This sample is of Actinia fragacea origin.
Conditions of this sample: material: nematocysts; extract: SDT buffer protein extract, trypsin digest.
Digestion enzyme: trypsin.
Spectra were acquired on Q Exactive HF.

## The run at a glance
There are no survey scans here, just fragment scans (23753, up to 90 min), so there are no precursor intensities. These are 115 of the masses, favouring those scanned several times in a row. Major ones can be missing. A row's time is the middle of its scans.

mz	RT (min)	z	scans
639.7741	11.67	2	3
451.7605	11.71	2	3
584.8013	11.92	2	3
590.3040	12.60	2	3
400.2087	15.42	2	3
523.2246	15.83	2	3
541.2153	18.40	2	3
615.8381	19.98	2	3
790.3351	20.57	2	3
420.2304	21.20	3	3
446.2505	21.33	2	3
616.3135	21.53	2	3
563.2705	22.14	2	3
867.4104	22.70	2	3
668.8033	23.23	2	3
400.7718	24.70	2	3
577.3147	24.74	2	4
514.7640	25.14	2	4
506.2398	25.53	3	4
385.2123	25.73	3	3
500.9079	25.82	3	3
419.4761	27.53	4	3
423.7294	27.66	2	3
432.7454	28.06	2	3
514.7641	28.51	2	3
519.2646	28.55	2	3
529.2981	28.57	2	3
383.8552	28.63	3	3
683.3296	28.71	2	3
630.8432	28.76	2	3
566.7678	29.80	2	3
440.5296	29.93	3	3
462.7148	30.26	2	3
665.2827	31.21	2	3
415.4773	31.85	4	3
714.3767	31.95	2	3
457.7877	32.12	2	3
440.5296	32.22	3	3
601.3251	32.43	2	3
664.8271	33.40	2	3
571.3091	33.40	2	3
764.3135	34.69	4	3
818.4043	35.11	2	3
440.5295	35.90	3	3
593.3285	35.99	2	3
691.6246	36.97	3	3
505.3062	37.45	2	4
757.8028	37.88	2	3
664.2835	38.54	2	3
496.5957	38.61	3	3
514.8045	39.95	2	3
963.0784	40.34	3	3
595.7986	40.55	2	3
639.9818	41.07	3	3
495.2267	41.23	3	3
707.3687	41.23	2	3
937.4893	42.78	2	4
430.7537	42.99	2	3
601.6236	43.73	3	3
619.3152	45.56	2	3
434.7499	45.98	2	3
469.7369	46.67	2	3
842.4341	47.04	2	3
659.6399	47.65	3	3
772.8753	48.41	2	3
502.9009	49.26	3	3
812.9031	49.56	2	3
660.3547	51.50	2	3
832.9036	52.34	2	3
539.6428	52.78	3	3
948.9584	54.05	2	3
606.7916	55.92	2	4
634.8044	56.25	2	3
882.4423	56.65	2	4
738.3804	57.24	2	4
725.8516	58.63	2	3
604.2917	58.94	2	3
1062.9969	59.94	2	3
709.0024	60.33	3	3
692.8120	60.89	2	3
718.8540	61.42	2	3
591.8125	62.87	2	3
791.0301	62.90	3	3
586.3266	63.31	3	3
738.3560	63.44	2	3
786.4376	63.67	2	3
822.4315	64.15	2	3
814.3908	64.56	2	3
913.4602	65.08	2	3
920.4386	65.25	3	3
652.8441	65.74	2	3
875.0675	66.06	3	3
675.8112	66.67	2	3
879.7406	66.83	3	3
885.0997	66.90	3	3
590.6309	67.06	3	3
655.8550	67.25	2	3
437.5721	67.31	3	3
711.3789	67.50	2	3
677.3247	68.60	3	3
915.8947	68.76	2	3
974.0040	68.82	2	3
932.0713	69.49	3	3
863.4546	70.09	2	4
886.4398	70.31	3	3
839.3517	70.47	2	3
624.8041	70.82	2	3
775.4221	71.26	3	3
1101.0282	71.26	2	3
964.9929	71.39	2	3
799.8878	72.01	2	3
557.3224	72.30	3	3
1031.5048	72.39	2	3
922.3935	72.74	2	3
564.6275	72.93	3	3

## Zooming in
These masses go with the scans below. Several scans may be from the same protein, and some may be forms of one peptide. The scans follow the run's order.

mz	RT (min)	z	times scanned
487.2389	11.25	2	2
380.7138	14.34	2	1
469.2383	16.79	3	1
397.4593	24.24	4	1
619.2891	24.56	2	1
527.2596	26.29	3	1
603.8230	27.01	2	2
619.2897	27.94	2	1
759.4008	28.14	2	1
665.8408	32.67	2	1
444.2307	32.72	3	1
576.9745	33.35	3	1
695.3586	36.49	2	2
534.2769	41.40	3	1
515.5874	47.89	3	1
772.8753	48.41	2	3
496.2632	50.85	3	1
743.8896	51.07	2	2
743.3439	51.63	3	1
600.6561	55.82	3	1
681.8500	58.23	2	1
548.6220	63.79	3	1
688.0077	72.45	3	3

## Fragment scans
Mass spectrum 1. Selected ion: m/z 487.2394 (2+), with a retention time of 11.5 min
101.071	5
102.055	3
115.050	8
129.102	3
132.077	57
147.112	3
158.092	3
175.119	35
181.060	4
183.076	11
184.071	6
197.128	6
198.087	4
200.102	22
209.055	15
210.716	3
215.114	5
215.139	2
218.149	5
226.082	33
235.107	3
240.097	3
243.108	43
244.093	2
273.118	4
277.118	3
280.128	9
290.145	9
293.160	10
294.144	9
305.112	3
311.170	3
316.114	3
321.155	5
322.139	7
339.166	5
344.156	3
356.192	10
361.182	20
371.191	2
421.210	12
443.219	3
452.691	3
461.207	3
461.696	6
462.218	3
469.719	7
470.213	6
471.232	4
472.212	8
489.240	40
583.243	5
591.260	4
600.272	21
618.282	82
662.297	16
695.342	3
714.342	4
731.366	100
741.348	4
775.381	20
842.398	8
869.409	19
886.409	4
Interpreted peaks: 101.07: imm(Q), 102.06: imm(E), 158.09: y1-NH3, 175.12: y1, 200.10: internal QA, 215.11: a2, 226.08: b2-NH3, 243.11: b2, 273.12: y2-NH3, 290.15: y2, 339.17: b3-NH3, 344.16: y3-NH3, 356.19: b3, 361.18: y3, 371.19: internal QLE, 421.21: y7-H2O(2+), 471.23: y4-H2O, 472.21: y4-NH3, 489.24: y4, 600.27: y5-H2O, 618.28: y5, 714.34: y6-NH3, 731.37: y6, 842.40: y7-NH3
Best hit: NQLEQADR
Match probability: 99%

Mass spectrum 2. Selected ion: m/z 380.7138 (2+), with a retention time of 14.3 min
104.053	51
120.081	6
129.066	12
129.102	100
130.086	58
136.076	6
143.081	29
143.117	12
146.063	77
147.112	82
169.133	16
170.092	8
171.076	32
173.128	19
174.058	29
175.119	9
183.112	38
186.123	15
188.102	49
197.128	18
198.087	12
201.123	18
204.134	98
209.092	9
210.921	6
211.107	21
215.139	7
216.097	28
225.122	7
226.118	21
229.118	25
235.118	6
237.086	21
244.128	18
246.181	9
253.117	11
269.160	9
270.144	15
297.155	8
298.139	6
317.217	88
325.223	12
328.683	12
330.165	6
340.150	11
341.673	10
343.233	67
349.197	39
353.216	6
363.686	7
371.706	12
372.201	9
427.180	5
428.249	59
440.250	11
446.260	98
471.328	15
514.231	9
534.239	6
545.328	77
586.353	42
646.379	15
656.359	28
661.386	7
Interpreted peaks: 129.10: y1-H2O, 130.09: y1-NH3, 147.11: y1, 173.13: internal TV-CO, 183.11: internal TV-H2O, 186.12: y2-H2O, 188.10: a2, 198.09: b2-H2O, 201.12: internal TV, 204.13: y2, 211.11: internal VE-H2O, 216.10: b2, 229.12: internal VE, 297.16: b3-H2O, 298.14: b3-NH3, 317.22: y3, 330.17: internal TVE, 371.71: parent-H2O(2+), 372.20: parent-NH3(2+), 427.18: b4-NH3, 428.25: y4-H2O, 446.26: y4, 545.33: y5, 646.38: y6
Best hit: NTVELGK
Match probability: 95%

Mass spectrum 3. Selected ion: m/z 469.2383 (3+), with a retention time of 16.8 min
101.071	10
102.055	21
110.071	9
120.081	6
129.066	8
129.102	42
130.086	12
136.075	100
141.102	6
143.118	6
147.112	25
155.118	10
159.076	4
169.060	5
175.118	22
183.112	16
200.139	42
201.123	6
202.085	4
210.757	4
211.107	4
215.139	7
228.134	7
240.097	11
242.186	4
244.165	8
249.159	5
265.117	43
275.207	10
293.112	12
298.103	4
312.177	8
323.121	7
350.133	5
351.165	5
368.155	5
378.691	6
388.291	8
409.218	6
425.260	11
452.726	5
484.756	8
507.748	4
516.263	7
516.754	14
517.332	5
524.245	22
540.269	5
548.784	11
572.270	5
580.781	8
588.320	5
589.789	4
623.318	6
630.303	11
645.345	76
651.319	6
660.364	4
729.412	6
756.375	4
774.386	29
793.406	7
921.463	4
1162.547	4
Interpreted peaks: 101.07: imm(Q), 102.06: imm(E), 129.10: y1-H2O, 130.09: y1-NH3, 147.11: y1, 200.14: a2, 211.11: b2-NH3, 228.13: b2, 275.21: y2, 388.29: y3, 452.73: y7-NH3(2+), 516.26: y8-H2O(2+), 516.75: y8-NH3(2+), 517.33: y4, 580.78: y9-H2O(2+), 589.79: y9(2+), 630.30: b10(2+), 729.41: y6-CH4SO, 793.41: y6, 921.46: y7
Best hit: NLEQQM[+15.9949]EELKK
Match probability: 99%

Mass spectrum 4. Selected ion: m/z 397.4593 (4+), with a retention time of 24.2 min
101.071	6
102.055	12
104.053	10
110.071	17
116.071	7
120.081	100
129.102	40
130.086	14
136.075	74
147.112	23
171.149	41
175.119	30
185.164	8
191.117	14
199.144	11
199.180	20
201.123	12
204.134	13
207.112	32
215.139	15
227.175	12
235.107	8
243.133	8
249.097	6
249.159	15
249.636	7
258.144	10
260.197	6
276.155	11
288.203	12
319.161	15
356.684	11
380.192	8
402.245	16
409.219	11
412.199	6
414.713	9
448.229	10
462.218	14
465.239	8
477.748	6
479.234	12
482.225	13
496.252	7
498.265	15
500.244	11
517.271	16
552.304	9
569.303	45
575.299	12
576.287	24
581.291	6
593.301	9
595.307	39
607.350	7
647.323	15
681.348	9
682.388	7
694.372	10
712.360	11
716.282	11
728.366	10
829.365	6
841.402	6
Interpreted peaks: 102.06: imm(E), 175.12: y1, 288.20: y2, 402.25: y3, 414.71: b7(2+), 479.23: b8(2+), 500.24: y4-NH3, 517.27: y4
Best hit: KLADRDEEIDNLR
Match probability: 90%

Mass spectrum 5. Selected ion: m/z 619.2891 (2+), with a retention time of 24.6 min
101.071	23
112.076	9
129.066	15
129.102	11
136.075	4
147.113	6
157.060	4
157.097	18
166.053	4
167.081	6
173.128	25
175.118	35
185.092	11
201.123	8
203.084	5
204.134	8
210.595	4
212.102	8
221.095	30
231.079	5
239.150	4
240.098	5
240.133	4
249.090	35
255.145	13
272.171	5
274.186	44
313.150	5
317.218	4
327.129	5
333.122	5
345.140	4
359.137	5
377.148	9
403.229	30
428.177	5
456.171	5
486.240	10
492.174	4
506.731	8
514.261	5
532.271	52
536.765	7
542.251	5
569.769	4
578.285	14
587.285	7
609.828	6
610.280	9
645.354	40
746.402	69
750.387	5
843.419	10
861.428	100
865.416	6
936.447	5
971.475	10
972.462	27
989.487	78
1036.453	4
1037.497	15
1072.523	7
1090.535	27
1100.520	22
Interpreted peaks: 101.07: imm(Q), 175.12: y1, 185.09: b2-CH4SO, 221.10: a2, 231.08: b2-H2O, 249.09: b2, 274.19: y2, 313.15: b3-CH4SO, 327.13: internal TQD-H2O, 345.14: internal TQD, 359.14: b3-H2O, 377.15: b3, 403.23: y3, 428.18: b4-CH4SO, 486.24: y8-H2O(2+), 492.17: b4, 514.26: y4-H2O, 532.27: y4, 536.77: y9-H2O(2+), 587.29: parent-CH4SO(2+), 610.28: parent-H2O(2+), 645.35: y5, 746.40: y6, 843.42: y7-H2O, 861.43: y7, 971.48: y8-H2O, 972.46: y8-NH3, 989.49: y8, 1072.52: y9-H2O, 1090.54: y9
Best hit: M[+15.9949]TQDTLEEVR
Match probability: 99%

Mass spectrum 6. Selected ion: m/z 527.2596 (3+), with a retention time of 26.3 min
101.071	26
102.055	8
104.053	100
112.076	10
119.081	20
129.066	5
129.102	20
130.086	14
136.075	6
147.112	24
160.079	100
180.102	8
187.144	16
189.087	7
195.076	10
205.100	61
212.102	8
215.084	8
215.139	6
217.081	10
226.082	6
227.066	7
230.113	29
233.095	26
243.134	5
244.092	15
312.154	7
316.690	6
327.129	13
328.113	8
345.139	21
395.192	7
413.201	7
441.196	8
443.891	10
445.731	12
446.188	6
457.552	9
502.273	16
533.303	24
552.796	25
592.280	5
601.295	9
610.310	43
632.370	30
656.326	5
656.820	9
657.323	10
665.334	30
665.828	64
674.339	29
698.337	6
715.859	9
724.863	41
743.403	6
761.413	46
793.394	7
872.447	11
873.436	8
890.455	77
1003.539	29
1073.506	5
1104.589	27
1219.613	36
Interpreted peaks: 101.07: imm(Q), 102.06: imm(E), 104.05: imm(M), 129.10: y1-H2O, 130.09: y1-NH3, 147.11: y1, 180.10: y3-H2O(2+), 187.14: internal TL-CO, 189.09: internal DT-CO, 205.10: a2, 212.10: internal TQ-H2O, 215.08: b2-H2O, 215.14: internal TL, 217.08: internal DT, 230.11: internal TQ, 233.10: b2, 243.13: internal LE, 244.09: internal QD, 316.69: y5(2+), 327.13: internal TQD-H2O, 345.14: internal TQD, 445.73: y7(2+), 446.19: internal TQDT, 502.27: y8(2+), 533.30: y4, 552.80: y9(2+), 610.31: y10(2+), 632.37: y5, 665.33: y11-H2O(2+), 665.83: y11-NH3(2+), 674.34: y11(2+), 715.86: y12-H2O(2+), 724.86: y12(2+), 743.40: y6-H2O, 761.41: y6, 872.45: y7-H2O, 873.44: y7-NH3, 890.46: y7, 1003.54: y8, 1104.59: y9, 1219.61: y10
Best hit: MTQDTLEEVRTEK
Match probability: 99%

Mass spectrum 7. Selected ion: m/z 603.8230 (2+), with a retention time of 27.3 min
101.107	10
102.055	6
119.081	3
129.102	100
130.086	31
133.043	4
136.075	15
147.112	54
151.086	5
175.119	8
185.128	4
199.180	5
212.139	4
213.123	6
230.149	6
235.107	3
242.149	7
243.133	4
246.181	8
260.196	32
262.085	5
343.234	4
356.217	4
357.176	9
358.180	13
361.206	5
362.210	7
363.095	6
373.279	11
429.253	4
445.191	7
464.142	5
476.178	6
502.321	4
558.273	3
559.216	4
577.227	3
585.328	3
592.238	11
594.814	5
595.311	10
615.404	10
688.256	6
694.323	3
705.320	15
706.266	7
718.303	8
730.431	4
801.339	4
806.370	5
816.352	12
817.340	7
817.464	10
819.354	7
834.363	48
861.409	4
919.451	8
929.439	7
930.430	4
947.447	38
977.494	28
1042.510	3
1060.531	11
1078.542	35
Interpreted peaks: 101.11: a1, 102.06: imm(E), 129.10: y1-H2O, 130.09: y1-NH3, 133.04: imm(C(cam)), 147.11: y1, 212.14: b2-H2O, 213.12: b2-NH3, 230.15: b2, 243.13: internal LE, 260.20: y2, 262.09: internal TC[+57.0215], 356.22: internal LEI, 363.10: internal C[+57.0215]SD, 373.28: y3, 445.19: internal SDLE, 464.14: internal TC[+57.0215]SD, 476.18: internal C[+57.0215]SDL, 502.32: y4, 592.24: b5, 594.81: parent-H2O(2+), 595.31: parent-NH3(2+), 615.40: y5, 705.32: b6, 730.43: y6, 806.37: a7, 816.35: b7-H2O, 817.34: b7-NH3, 817.46: y7, 834.36: b7, 919.45: a8, 929.44: b8-H2O, 930.43: b8-NH3, 947.45: b8, 977.49: y8, 1060.53: b9, 1078.54: y9
Best hit: KTC[+57.0215]SDLEIIK
Match probability: 99%

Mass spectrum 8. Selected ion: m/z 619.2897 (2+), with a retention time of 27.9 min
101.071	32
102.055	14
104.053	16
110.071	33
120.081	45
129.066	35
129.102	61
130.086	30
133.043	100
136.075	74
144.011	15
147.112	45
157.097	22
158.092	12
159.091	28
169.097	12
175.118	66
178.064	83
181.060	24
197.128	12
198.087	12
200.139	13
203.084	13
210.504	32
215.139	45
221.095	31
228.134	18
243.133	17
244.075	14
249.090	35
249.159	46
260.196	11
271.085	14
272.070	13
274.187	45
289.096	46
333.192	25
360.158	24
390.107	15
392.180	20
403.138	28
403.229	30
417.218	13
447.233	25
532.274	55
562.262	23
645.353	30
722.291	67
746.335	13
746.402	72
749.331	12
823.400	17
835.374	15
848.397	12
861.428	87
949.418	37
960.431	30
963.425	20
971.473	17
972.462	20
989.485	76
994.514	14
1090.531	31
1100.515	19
The same precursor as scan 5, but 3 min later. Shared peaks include that scan's y2, y3, y4, y5, y6, y7, y8 and y9.
Interpreted peaks: 101.07: imm(Q), 102.06: imm(E), 104.05: imm(M), 158.09: y1-NH3, 175.12: y1, 221.10: a2, 249.09: b2, 274.19: y2, 403.23: y3, 532.27: y4, 645.35: y5, 746.40: y6, 861.43: y7, 971.47: y8-H2O, 972.46: y8-NH3, 989.49: y8, 1090.53: y9
Best hit: M[+15.9949]TQDTLEEVR
Match probability: 99%

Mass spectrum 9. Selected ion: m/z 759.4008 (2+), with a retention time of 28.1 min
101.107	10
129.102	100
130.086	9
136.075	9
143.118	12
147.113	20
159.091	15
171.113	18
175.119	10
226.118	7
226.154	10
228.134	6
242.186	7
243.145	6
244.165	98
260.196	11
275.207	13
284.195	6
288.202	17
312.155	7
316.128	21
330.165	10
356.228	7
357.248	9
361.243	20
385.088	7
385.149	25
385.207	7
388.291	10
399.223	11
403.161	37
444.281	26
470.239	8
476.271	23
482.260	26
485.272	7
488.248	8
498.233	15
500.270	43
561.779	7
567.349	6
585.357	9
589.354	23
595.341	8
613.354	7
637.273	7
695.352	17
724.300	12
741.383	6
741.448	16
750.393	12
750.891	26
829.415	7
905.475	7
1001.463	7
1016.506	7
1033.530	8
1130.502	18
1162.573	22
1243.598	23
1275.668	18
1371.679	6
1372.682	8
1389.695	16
Compared with scan 3, this peptide measures about 112.09 Da heavier. The peaks in common include that scan's y1, y2 and y3.
Interpreted peaks: 101.11: a1, 129.10: y1-H2O, 130.09: y1-NH3, 147.11: y1, 226.12: b2-NH3, 243.15: b2, 275.21: y2, 356.23: b3, 388.29: y3, 485.27: b4, 500.27: internal EELK, 695.35: y11(2+), 741.38: b6, 750.39: parent-H2O(2+), 750.89: parent-NH3(2+), 905.48: y7, 1001.46: b8, 1016.51: y8-NH3, 1033.53: y8, 1130.50: b9, 1162.57: y9, 1243.60: b10, 1275.67: y10, 1371.68: b11, 1372.68: y11-NH3, 1389.70: y11
Best hit: KNLEQQMEELKK
Match probability: 99%

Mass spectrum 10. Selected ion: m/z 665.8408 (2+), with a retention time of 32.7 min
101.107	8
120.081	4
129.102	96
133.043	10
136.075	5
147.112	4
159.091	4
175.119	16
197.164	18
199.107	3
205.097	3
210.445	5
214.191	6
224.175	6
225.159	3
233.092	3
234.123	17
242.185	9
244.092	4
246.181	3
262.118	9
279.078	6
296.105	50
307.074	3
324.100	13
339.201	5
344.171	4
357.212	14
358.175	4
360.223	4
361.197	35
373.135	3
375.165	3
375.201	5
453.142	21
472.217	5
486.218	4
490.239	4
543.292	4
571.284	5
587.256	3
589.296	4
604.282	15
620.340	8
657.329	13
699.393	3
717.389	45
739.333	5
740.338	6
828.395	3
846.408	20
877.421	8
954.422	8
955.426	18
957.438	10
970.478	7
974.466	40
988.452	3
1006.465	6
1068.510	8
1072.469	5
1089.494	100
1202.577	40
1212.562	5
Interpreted peaks: 101.11: a1, 159.09: imm(W), 175.12: y1, 214.19: a2, 224.18: b2-H2O, 225.16: b2-NH3, 242.19: b2, 244.09: internal DQ, 339.20: b3-H2O, 344.17: y2-NH3, 357.21: b3, 361.20: y2, 373.14: internal DQE, 486.22: internal IDQE, 490.24: y3, 587.26: y4-NH3, 604.28: y4, 657.33: parent-NH3(2+), 828.40: y6-H2O, 846.41: y6, 957.44: y7-NH3, 970.48: b8, 974.47: y7, 1072.47: y8-NH3, 1089.49: y8, 1202.58: y9
Best hit: KIDQEINEWR
Match probability: 99%

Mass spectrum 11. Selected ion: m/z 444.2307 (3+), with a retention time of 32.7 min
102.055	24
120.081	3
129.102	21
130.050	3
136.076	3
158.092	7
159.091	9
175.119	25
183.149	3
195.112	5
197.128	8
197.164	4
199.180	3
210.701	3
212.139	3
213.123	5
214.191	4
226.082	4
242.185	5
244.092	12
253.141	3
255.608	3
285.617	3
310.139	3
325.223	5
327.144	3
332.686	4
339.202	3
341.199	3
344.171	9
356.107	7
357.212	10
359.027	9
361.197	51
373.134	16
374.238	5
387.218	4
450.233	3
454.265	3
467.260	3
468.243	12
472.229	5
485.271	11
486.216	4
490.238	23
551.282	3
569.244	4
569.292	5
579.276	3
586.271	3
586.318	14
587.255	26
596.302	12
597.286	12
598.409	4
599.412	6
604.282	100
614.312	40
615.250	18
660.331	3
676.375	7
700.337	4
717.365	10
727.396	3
Same neutral mass as scan 10, at another charge and at about the same time. Recurring here: scan 10's b2, b3, y1, y2, y3 and y4.
Interpreted peaks: 102.06: imm(E), 158.09: y1-NH3, 159.09: imm(W), 175.12: y1, 214.19: a2, 242.19: b2, 244.09: internal DQ, 339.20: b3-H2O, 344.17: y2-NH3, 357.21: b3, 361.20: y2, 373.13: internal DQE, 467.26: b4-H2O, 468.24: b4-NH3, 472.23: y3-H2O, 485.27: b4, 486.22: internal IDQE, 490.24: y3, 586.27: y4-H2O, 586.32: a5, 587.26: y4-NH3, 596.30: b5-H2O, 597.29: b5-NH3, 604.28: y4, 614.31: b5, 700.34: y5-NH3, 717.37: y5, 727.40: b6
Best hit: KIDQEINEWR
Match probability: 99%

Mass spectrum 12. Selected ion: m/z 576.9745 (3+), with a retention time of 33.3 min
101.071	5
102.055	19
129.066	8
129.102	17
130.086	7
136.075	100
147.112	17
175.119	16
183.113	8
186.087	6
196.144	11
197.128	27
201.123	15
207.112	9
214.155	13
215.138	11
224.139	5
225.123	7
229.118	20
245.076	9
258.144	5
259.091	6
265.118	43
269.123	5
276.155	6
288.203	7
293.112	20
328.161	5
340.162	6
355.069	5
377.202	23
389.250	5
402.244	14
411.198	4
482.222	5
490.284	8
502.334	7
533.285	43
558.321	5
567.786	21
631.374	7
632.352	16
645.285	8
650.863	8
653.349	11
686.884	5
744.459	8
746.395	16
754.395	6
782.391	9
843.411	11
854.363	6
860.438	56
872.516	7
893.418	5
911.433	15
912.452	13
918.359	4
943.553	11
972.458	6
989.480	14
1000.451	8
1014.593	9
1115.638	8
Interpreted peaks: 101.07: imm(Q), 102.06: imm(E), 129.10: y1-H2O, 130.09: y1-NH3, 147.11: y1, 201.12: a2, 229.12: b2, 389.25: y3, 502.33: y4, 558.32: y10(2+), 631.37: y5, 650.86: y13(2+), 744.46: y6, 872.52: y7, 943.55: y8, 1014.59: y9, 1115.64: y10
Best hit: LDEAGGATAAQLELNKK
Match probability: 99%
Probable second peptide in the scan: YENNVMNIR, 2+, precursor 576.78. Ions: 175.12: y1, 288.20: y2, 293.11: b2, 402.24: y3, 533.29: y4, 632.35: y5, 746.40: y6, 860.44: y7, 989.48: y8

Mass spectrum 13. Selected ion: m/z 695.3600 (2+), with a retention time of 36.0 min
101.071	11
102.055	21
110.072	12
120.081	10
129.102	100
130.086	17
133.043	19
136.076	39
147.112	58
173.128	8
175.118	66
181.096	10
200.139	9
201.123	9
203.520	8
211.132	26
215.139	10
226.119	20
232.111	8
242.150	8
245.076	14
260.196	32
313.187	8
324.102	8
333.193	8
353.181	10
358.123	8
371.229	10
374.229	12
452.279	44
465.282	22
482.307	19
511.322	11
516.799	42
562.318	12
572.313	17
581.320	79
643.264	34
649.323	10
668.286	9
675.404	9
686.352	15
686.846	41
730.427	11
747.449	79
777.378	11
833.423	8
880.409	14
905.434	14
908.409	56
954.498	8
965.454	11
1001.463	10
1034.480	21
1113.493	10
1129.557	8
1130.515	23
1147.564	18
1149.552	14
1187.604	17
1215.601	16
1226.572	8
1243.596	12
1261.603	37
Compared with scan 9, this peptide measures about 128.08 Da lighter. Recurring here: that scan's b8, b9, b10 and y1. Moved by the same mass: scan 9's y7 to 777.38 (y6 here), y8 to 905.43 (y7 here), y9 to 1034.48 (y8 here), y10 to 1147.56 (y9 here), y11 to 1261.60 (y10 here).
Interpreted peaks: 101.07: imm(Q), 102.06: imm(E), 129.10: y1-H2O, 130.09: y1-NH3, 147.11: y1, 226.12: b2-NH3, 260.20: y2, 371.23: y3-H2O, 649.32: y5, 686.35: parent-H2O(2+), 686.85: parent-NH3(2+), 777.38: y6, 905.43: y7, 1001.46: b8, 1034.48: y8, 1113.49: b9-NH3, 1129.56: y9-H2O, 1130.52: b9, 1147.56: y9, 1215.60: a10, 1226.57: b10-NH3, 1243.60: b10, 1261.60: y10
Best hit: KNLEQQMEELK
Match probability: 90%

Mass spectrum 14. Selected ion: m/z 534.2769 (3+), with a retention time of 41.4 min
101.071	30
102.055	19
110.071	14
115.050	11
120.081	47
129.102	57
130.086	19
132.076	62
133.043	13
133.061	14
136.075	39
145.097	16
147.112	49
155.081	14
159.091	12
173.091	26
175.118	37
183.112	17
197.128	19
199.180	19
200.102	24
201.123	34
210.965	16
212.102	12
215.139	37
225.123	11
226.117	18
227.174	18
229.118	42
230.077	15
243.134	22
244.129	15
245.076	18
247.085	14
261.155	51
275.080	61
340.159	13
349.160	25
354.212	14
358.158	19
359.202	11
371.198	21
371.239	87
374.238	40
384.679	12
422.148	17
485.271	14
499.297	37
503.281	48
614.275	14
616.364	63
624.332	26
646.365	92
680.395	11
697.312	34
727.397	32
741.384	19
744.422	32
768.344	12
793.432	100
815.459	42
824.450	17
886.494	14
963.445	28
Compared with scan 12, the neutral mass is about 128.09 Da lighter. Recurring here: that scan's b2 and y1. Moved by the same mass: that scan's y3 to 261.16 (y2 here), y4 to 374.24 (y3 here), y5 to 503.28 (y4 here), y6 to 616.36 (y5 here), y7 to 744.42 (y6 here).
Interpreted peaks: 101.07: imm(Q), 102.06: imm(E), 129.10: y1-H2O, 130.09: y1-NH3, 147.11: y1, 201.12: a2, 229.12: b2, 244.13: y2-NH3, 261.16: y2, 358.16: b3, 374.24: y3, 485.27: y4-H2O, 503.28: y4, 614.28: b7, 616.36: y5, 697.31: b8-H2O, 727.40: y6-NH3, 744.42: y6, 768.34: b9-H2O, 815.46: y7, 886.49: y8
Best hit: LDEAGGATAAQLELNK
Match probability: 99%
Probable second peptide in the scan: NC[+57.0215]FFQPVR, 2+, precursor 534.26. Ions: 175.12: y1, 275.08: b2, 371.24: y3, 422.15: b3, 499.30: y4, 646.37: y5, 793.43: y6

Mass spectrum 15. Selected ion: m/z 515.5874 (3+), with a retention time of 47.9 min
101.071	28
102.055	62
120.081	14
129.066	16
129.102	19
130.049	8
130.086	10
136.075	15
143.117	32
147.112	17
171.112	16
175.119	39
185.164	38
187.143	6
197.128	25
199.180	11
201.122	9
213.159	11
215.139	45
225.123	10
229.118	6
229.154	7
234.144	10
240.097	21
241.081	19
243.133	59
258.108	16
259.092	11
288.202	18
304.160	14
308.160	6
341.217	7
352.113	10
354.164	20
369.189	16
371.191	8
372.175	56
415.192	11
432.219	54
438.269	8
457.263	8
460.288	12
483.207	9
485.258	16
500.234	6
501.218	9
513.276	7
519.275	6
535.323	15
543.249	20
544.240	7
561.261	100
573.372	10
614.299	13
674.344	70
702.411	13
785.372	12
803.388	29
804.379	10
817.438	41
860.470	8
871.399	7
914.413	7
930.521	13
Interpreted peaks: 101.07: imm(Q), 102.06: imm(E), 175.12: y1, 215.14: a2, 225.12: b2-H2O, 240.10: internal EQ-H2O, 241.08: internal EE-H2O, 243.13: b2, 258.11: internal EQ, 259.09: internal EE, 304.16: y2, 354.16: b3-H2O, 371.19: internal LEQ, 372.18: b3, 415.19: y3-NH3, 432.22: y3, 457.26: a4, 485.26: b4, 500.23: internal ELEQ, 501.22: internal EELE, 543.25: y4-H2O, 544.24: y4-NH3, 561.26: y4, 614.30: b5, 674.34: y5, 785.37: y6-H2O, 803.39: y6, 871.40: b7, 914.41: y7-NH3
Best hit: IEELEQELEQER
Match probability: 99%

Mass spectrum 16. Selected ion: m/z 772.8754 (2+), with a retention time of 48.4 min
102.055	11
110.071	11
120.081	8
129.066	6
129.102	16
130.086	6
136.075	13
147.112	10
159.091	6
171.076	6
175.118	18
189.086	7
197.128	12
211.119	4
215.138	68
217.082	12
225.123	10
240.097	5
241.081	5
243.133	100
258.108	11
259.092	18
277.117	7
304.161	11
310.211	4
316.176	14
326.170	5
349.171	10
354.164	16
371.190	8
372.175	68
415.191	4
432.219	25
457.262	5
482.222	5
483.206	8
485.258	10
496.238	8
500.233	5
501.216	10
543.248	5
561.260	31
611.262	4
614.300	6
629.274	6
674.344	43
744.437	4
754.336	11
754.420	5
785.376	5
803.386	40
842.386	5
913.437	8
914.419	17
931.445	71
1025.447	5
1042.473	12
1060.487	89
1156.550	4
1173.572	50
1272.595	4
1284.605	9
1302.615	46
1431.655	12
Same neutral mass as scan 15, at another charge. Recurring here: scan 15's b4, b5, y1, y2, y3, y4, y5 and y6.
Interpreted peaks: 102.06: imm(E), 175.12: y1, 215.14: a2, 225.12: b2-H2O, 240.10: internal EQ-H2O, 241.08: internal EE-H2O, 243.13: b2, 258.11: internal EQ, 259.09: internal EE, 304.16: y2, 354.16: b3-H2O, 371.19: internal LEQ, 372.18: b3, 415.19: y3-NH3, 432.22: y3, 457.26: a4, 485.26: b4, 500.23: internal ELEQ, 501.22: internal EELE, 543.25: y4-H2O, 561.26: y4, 614.30: b5, 674.34: y5, 785.38: y6-H2O, 803.39: y6, 913.44: y7-H2O, 914.42: y7-NH3, 931.45: y7, 1042.47: y8-H2O, 1060.49: y8, 1156.55: y9-NH3, 1173.57: y9, 1284.61: y10-H2O, 1302.62: y10, 1431.66: y11
Best hit: IEELEQELEQER
Match probability: 99%

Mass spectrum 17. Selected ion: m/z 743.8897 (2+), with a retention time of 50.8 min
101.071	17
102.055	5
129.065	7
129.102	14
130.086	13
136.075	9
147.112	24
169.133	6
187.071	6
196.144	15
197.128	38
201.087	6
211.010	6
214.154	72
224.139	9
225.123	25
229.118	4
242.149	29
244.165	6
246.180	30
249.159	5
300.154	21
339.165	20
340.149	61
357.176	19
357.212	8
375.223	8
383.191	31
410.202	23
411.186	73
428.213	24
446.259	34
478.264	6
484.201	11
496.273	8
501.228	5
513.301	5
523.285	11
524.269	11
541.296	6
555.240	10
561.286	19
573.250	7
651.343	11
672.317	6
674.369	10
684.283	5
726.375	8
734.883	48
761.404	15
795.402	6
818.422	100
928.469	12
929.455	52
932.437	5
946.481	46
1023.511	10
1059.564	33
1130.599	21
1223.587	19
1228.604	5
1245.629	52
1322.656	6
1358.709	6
Interpreted peaks: 101.07: a1, 102.06: imm(E), 129.10: y1-H2O, 130.09: y1-NH3, 147.11: y1, 187.07: internal DA, 201.09: internal AE, 214.15: a2, 224.14: b2-H2O, 225.12: b2-NH3, 229.12: internal LD, 242.15: b2, 246.18: y2, 300.15: internal LDA, 339.17: b3-H2O, 340.15: b3-NH3, 357.18: b3, 357.21: y3-H2O, 375.22: y3, 410.20: b4-H2O, 411.19: b4-NH3, 428.21: b4, 446.26: y4, 513.30: a5, 523.29: b5-H2O, 524.27: b5-NH3, 541.30: b5, 561.29: y5, 651.34: b6-H2O, 674.37: y6, 726.38: b7, 734.88: parent-H2O(2+), 761.40: y7, 795.40: b8-H2O, 818.42: y8, 928.47: y9-H2O, 929.46: y9-NH3, 946.48: y9, 1023.51: b10-H2O, 1059.56: y10, 1130.60: y11, 1223.59: b12-H2O, 1228.60: y12-NH3, 1245.63: y12, 1322.66: b13-H2O, 1358.71: y13
Best hit: QLDALQGSLDAEVK
Match probability: 99%

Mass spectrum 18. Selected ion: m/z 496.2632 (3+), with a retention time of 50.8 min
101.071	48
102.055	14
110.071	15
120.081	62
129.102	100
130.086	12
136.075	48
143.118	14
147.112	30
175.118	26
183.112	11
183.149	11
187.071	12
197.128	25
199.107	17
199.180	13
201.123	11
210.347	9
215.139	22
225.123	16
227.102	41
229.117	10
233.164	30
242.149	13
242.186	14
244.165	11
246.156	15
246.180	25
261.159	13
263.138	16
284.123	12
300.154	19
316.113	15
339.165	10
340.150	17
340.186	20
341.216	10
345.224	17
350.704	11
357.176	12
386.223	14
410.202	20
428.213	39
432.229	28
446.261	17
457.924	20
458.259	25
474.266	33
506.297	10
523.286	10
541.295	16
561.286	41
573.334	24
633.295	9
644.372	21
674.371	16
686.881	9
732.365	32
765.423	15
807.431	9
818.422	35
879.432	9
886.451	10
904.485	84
Same neutral mass as scan 17, at another charge and at about the same time. The peaks in common include scan 17's b4, b5, y1, y2, y4, y5, y6 and y8.
Interpreted peaks: 101.07: a1, 102.06: imm(E), 129.10: y1-H2O, 130.09: y1-NH3, 147.11: y1, 225.12: b2-NH3, 242.15: b2, 246.18: y2, 300.15: internal LDA, 316.11: internal DAE, 339.17: b3-H2O, 340.15: b3-NH3, 357.18: b3, 410.20: b4-H2O, 428.21: b4, 446.26: y4, 523.29: b5-H2O, 541.30: b5, 561.29: y5, 674.37: y6, 818.42: y8
Best hit: QLDALQGSLDAEVK
Match probability: 99%

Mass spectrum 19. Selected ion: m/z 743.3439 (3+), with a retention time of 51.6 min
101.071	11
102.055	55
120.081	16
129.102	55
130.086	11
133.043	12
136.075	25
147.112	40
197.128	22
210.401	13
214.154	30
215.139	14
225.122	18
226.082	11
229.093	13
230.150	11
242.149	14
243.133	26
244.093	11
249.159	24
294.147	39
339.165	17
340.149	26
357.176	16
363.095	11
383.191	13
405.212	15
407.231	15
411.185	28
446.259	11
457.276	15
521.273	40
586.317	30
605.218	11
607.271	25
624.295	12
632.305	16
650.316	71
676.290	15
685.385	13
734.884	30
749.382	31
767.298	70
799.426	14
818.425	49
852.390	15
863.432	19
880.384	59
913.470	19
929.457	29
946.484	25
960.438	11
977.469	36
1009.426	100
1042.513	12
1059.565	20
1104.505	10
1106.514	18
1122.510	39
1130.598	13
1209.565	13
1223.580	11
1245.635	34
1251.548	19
Interpreted peaks: 102.06: imm(E), 120.08: imm(F), 129.10: y1-H2O, 130.09: y1-NH3, 133.04: imm(C(cam)), 147.11: y1, 215.14: internal IE-CO, 225.12: internal IE-H2O, 226.08: internal EN-H2O, 229.09: internal NN, 230.15: y2-CH4SO, 243.13: internal IE, 244.09: internal EN, 294.15: y2, 363.10: internal SDC[+57.0215], 405.21: b3, 407.23: y3, 457.28: y4-CH4SO, 521.27: y4, 586.32: y5-CH4SO, 607.27: b5, 632.31: y5-H2O, 650.32: y5, 685.39: y6-CH4SO, 749.38: y6, 767.30: b6, 799.43: y7-CH4SO, 852.39: a7, 863.43: y7, 880.38: b7, 913.47: y8-CH4SO, 960.44: y8-NH3, 977.47: y8, 1009.43: b8, 1042.51: y9-CH4SO, 1104.51: b9-H2O, 1106.51: y9, 1122.51: b9, 1251.55: b10
Best hit: KFESDC[+57.0215]IELENNVENLM[+15.9949]K
Match probability: 99%
Probable second peptide in the scan: QLDALQGSLDAEVK, 2+, precursor 743.89. Ions: 242.15: b2, 357.18: b3, 446.26: y4, 818.43: y8, 946.48: y9, 1059.57: y10, 1130.60: y11, 1245.64: y12

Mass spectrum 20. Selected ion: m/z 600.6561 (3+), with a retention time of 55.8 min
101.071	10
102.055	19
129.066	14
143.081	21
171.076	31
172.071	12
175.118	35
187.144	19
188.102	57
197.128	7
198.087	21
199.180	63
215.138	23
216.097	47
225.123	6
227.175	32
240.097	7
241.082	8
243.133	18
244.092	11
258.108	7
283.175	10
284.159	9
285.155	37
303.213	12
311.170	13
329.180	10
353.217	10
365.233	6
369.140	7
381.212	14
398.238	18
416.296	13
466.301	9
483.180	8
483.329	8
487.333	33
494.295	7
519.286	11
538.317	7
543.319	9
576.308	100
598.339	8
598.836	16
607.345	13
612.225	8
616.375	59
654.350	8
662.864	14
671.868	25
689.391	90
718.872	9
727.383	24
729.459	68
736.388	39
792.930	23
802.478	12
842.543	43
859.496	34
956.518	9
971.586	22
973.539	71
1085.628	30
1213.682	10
Interpreted peaks: 101.07: imm(Q), 102.06: imm(E), 175.12: y1, 187.14: internal TL-CO, 188.10: a2, 197.13: internal TL-H2O, 198.09: b2-H2O, 199.18: internal LL-CO, 215.14: internal TL, 216.10: b2, 225.12: internal LE-H2O, 227.18: internal LL, 240.10: internal EQ-H2O, 243.13: internal LE, 244.09: internal NE, 258.11: internal EQ, 303.21: y2, 311.17: b3-H2O, 329.18: b3, 365.23: y6(2+), 416.30: y3, 487.33: y4, 543.32: y9(2+), 598.34: y10-H2O(2+), 598.84: y10-NH3(2+), 607.35: y10(2+), 616.38: y5, 662.86: y11-H2O(2+), 671.87: y11(2+), 727.38: y12-H2O(2+), 729.46: y6, 736.39: y12(2+), 792.93: y13(2+), 842.54: y7, 971.59: y8, 1085.63: y9, 1213.68: y10
Best hit: NTLEEQNELLEALKR
Match probability: 99%

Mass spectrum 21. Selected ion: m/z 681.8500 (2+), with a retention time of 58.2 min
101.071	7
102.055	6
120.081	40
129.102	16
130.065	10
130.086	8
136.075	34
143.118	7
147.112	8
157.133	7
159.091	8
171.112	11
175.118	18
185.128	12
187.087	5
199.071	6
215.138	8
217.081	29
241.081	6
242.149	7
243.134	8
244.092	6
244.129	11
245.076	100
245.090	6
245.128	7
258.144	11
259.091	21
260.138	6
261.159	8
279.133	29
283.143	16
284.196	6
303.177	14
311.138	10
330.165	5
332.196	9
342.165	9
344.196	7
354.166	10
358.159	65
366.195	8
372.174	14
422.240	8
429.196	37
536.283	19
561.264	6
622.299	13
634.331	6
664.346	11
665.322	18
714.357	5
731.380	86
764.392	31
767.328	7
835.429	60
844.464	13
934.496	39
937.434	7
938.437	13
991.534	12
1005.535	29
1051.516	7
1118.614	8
Interpreted peaks: 101.07: imm(Q), 102.06: imm(E), 120.08: imm(F), 129.10: y1-H2O, 130.09: y1-NH3, 143.12: internal AV-CO, 147.11: y1, 157.13: internal LA-CO, 171.11: internal AV, 185.13: internal LA, 215.14: internal EL-CO, 217.08: a2, 242.15: internal AVA, 243.13: internal EL, 244.09: internal EN, 245.08: b2, 258.14: y2-NH3, 284.20: internal LAV, 330.17: a3, 358.16: b3, 422.24: y3, 429.20: b4, 536.28: y4, 665.32: y5, 764.39: y6, 835.43: y7, 934.50: y8, 1005.54: y9, 1118.61: y10
Best hit: DELAVAVENFQK
Match probability: 99%

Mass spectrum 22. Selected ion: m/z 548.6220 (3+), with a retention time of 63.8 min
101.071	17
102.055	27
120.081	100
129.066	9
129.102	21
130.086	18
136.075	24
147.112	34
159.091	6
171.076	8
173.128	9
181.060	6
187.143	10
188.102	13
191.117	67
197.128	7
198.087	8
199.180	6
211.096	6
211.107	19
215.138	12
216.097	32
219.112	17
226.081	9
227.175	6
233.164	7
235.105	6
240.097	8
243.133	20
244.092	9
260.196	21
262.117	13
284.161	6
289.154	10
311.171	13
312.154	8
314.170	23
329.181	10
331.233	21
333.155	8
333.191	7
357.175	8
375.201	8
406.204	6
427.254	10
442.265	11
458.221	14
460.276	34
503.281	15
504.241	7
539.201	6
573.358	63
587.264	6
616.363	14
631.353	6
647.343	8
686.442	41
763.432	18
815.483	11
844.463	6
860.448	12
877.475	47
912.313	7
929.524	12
Against scan 20, this peptide measures about 156.10 Da lighter. Recurring here: that scan's b2 and b3. Moved by the same mass: scan 20's y2 to 147.11 (y1 here), y3 to 260.20 (y2 here), y4 to 331.23 (y3 here), y5 to 460.28 (y4 here), y6 to 573.36 (y5 here).
Interpreted peaks: 101.07: imm(Q), 102.06: imm(E), 129.10: y1-H2O, 130.09: y1-NH3, 147.11: y1, 188.10: a2, 198.09: b2-H2O, 216.10: b2, 260.20: y2, 311.17: b3-H2O, 312.15: b3-NH3, 314.17: internal LEA, 329.18: b3, 331.23: y3, 357.18: internal NEL, 427.25: internal LLEA, 442.27: y4-H2O, 458.22: b4, 460.28: y4, 573.36: y5, 587.26: b5, 686.44: y6, 815.48: y7, 929.52: y8
Best hit: NTLEEQNELLEALK
Match probability: 99%

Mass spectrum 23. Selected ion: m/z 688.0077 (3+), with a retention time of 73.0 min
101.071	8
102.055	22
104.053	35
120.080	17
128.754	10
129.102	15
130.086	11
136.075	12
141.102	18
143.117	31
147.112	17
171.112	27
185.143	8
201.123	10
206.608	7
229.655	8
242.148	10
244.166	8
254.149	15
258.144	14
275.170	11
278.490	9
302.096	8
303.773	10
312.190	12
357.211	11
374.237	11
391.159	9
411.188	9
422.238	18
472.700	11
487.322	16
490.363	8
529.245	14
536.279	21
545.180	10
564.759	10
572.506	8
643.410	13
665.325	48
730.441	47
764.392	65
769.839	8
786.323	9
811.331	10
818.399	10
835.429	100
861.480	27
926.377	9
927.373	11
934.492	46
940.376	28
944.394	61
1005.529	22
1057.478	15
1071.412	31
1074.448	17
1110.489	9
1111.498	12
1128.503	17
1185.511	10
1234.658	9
Against scan 21, the neutral mass is about 699.32 Da heavier. Recurring here: that scan's y1, y3, y4, y5, y6, y7, y8 and y9. Shifted by that mass: scan 21's b2 to 944.39 (b9 here), b3 to 1057.48 (b10 here), b4 to 1128.50 (b11 here).
Interpreted peaks: 101.07: imm(Q), 102.06: imm(E), 120.08: imm(F), 129.10: y1-H2O, 130.09: y1-NH3, 143.12: internal AV-CO, 147.11: y1, 171.11: internal AV, 201.12: internal SL, 242.15: internal LQ, 244.17: a3, 254.15: b3-H2O, 258.14: y2-NH3, 275.17: y2, 302.10: internal EGD, 391.16: internal ENF, 422.24: y3, 536.28: y4, 665.33: y5, 764.39: y6, 818.40: y7-NH3, 835.43: y7, 926.38: b9-H2O, 927.37: b9-NH3, 934.49: y8, 944.39: b9, 1005.53: y9, 1057.48: b10, 1110.49: b11-H2O, 1111.50: b11-NH3, 1128.50: b11
Best hit: ASLQNEGDELAVAVENFQK
Match probability: 99%

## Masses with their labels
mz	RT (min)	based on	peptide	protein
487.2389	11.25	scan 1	NQLEQADR	Myosin heavy chain, striated muscle-like isoform X1 (A0A6P8IE54)
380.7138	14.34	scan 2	NTVELGK	Myosin heavy chain, striated muscle-like isoform X1 (A0A6P8IE54)
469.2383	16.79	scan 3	NLEQQM[+15.9949]EELKK	Myosin heavy chain, striated muscle-like isoform X1 (A0A6P8IE54)
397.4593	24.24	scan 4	KLADRDEEIDNLR	Myosin heavy chain, striated muscle-like isoform X1 (A0A6P8IE54)
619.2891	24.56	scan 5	M[+15.9949]TQDTLEEVR	Myosin heavy chain, striated muscle-like isoform X1 (A0A6P8IE54)
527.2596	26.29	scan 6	MTQDTLEEVRTEK	Myosin heavy chain, striated muscle-like isoform X1 (A0A6P8IE54)
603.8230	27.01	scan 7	KTC[+57.0215]SDLEIIK	Myosin heavy chain, striated muscle-like isoform X1 (A0A6P8IE54)
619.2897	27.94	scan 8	M[+15.9949]TQDTLEEVR	Myosin heavy chain, striated muscle-like isoform X1 (A0A6P8IE54)
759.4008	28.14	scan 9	KNLEQQMEELKK	Myosin heavy chain, striated muscle-like isoform X1 (A0A6P8IE54)
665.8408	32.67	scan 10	KIDQEINEWR	Myosin heavy chain, striated muscle-like isoform X1 (A0A6P8IE54)
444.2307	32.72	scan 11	KIDQEINEWR	Myosin heavy chain, striated muscle-like isoform X1 (A0A6P8IE54)
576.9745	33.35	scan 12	LDEAGGATAAQLELNKK	Myosin heavy chain, striated muscle-like isoform X1 (A0A6P8IE54)
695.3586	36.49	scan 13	KNLEQQMEELK	Myosin heavy chain, striated muscle-like isoform X1 (A0A6P8IE54)
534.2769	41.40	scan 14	LDEAGGATAAQLELNK	Myosin heavy chain, striated muscle-like isoform X1 (A0A6P8IE54)
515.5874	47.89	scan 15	IEELEQELEQER	Myosin heavy chain, striated muscle-like isoform X1 (A0A6P8IE54)
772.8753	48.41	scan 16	IEELEQELEQER	Myosin heavy chain, striated muscle-like isoform X1 (A0A6P8IE54)
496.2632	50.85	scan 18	QLDALQGSLDAEVK	Myosin heavy chain, striated muscle-like isoform X1 (A0A6P8IE54)
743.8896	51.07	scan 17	QLDALQGSLDAEVK	Myosin heavy chain, striated muscle-like isoform X1 (A0A6P8IE54)
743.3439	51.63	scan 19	KFESDC[+57.0215]IELENNVENLM[+15.9949]K	Myosin heavy chain, striated muscle-like isoform X1 (A0A6P8IE54)
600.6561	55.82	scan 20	NTLEEQNELLEALKR	Myosin heavy chain, striated muscle-like isoform X1 (A0A6P8IE54)
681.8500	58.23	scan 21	DELAVAVENFQK	Myosin heavy chain, striated muscle-like isoform X1 (A0A6P8IE54)
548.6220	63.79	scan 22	NTLEEQNELLEALK	Myosin heavy chain, striated muscle-like isoform X1 (A0A6P8IE54)
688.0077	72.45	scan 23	ASLQNEGDELAVAVENFQK	Myosin heavy chain, striated muscle-like isoform X1 (A0A6P8IE54)

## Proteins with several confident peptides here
- Scans 1, 2, 3, 4, 5, 6, 7, 8, 9, 10, 11, 12, 13, 14, 15, 16, 17, 18, 19, 20, 21, 22 and 23: 19 peptides of Myosin heavy chain, striated muscle-like isoform X1 (LOC116299520, A0A6P8IE54, Actinia tenebrosa). These scans cover residues 1051-1063, 1105-1116, 1140-1156, 1212-1230, 1258-1267, 1296-1307, 1438-1447, 1476-1490, 1512-1518, 1565-1577, 1583-1596, 1607-1624 and 1680-1687 of its 1948 residues.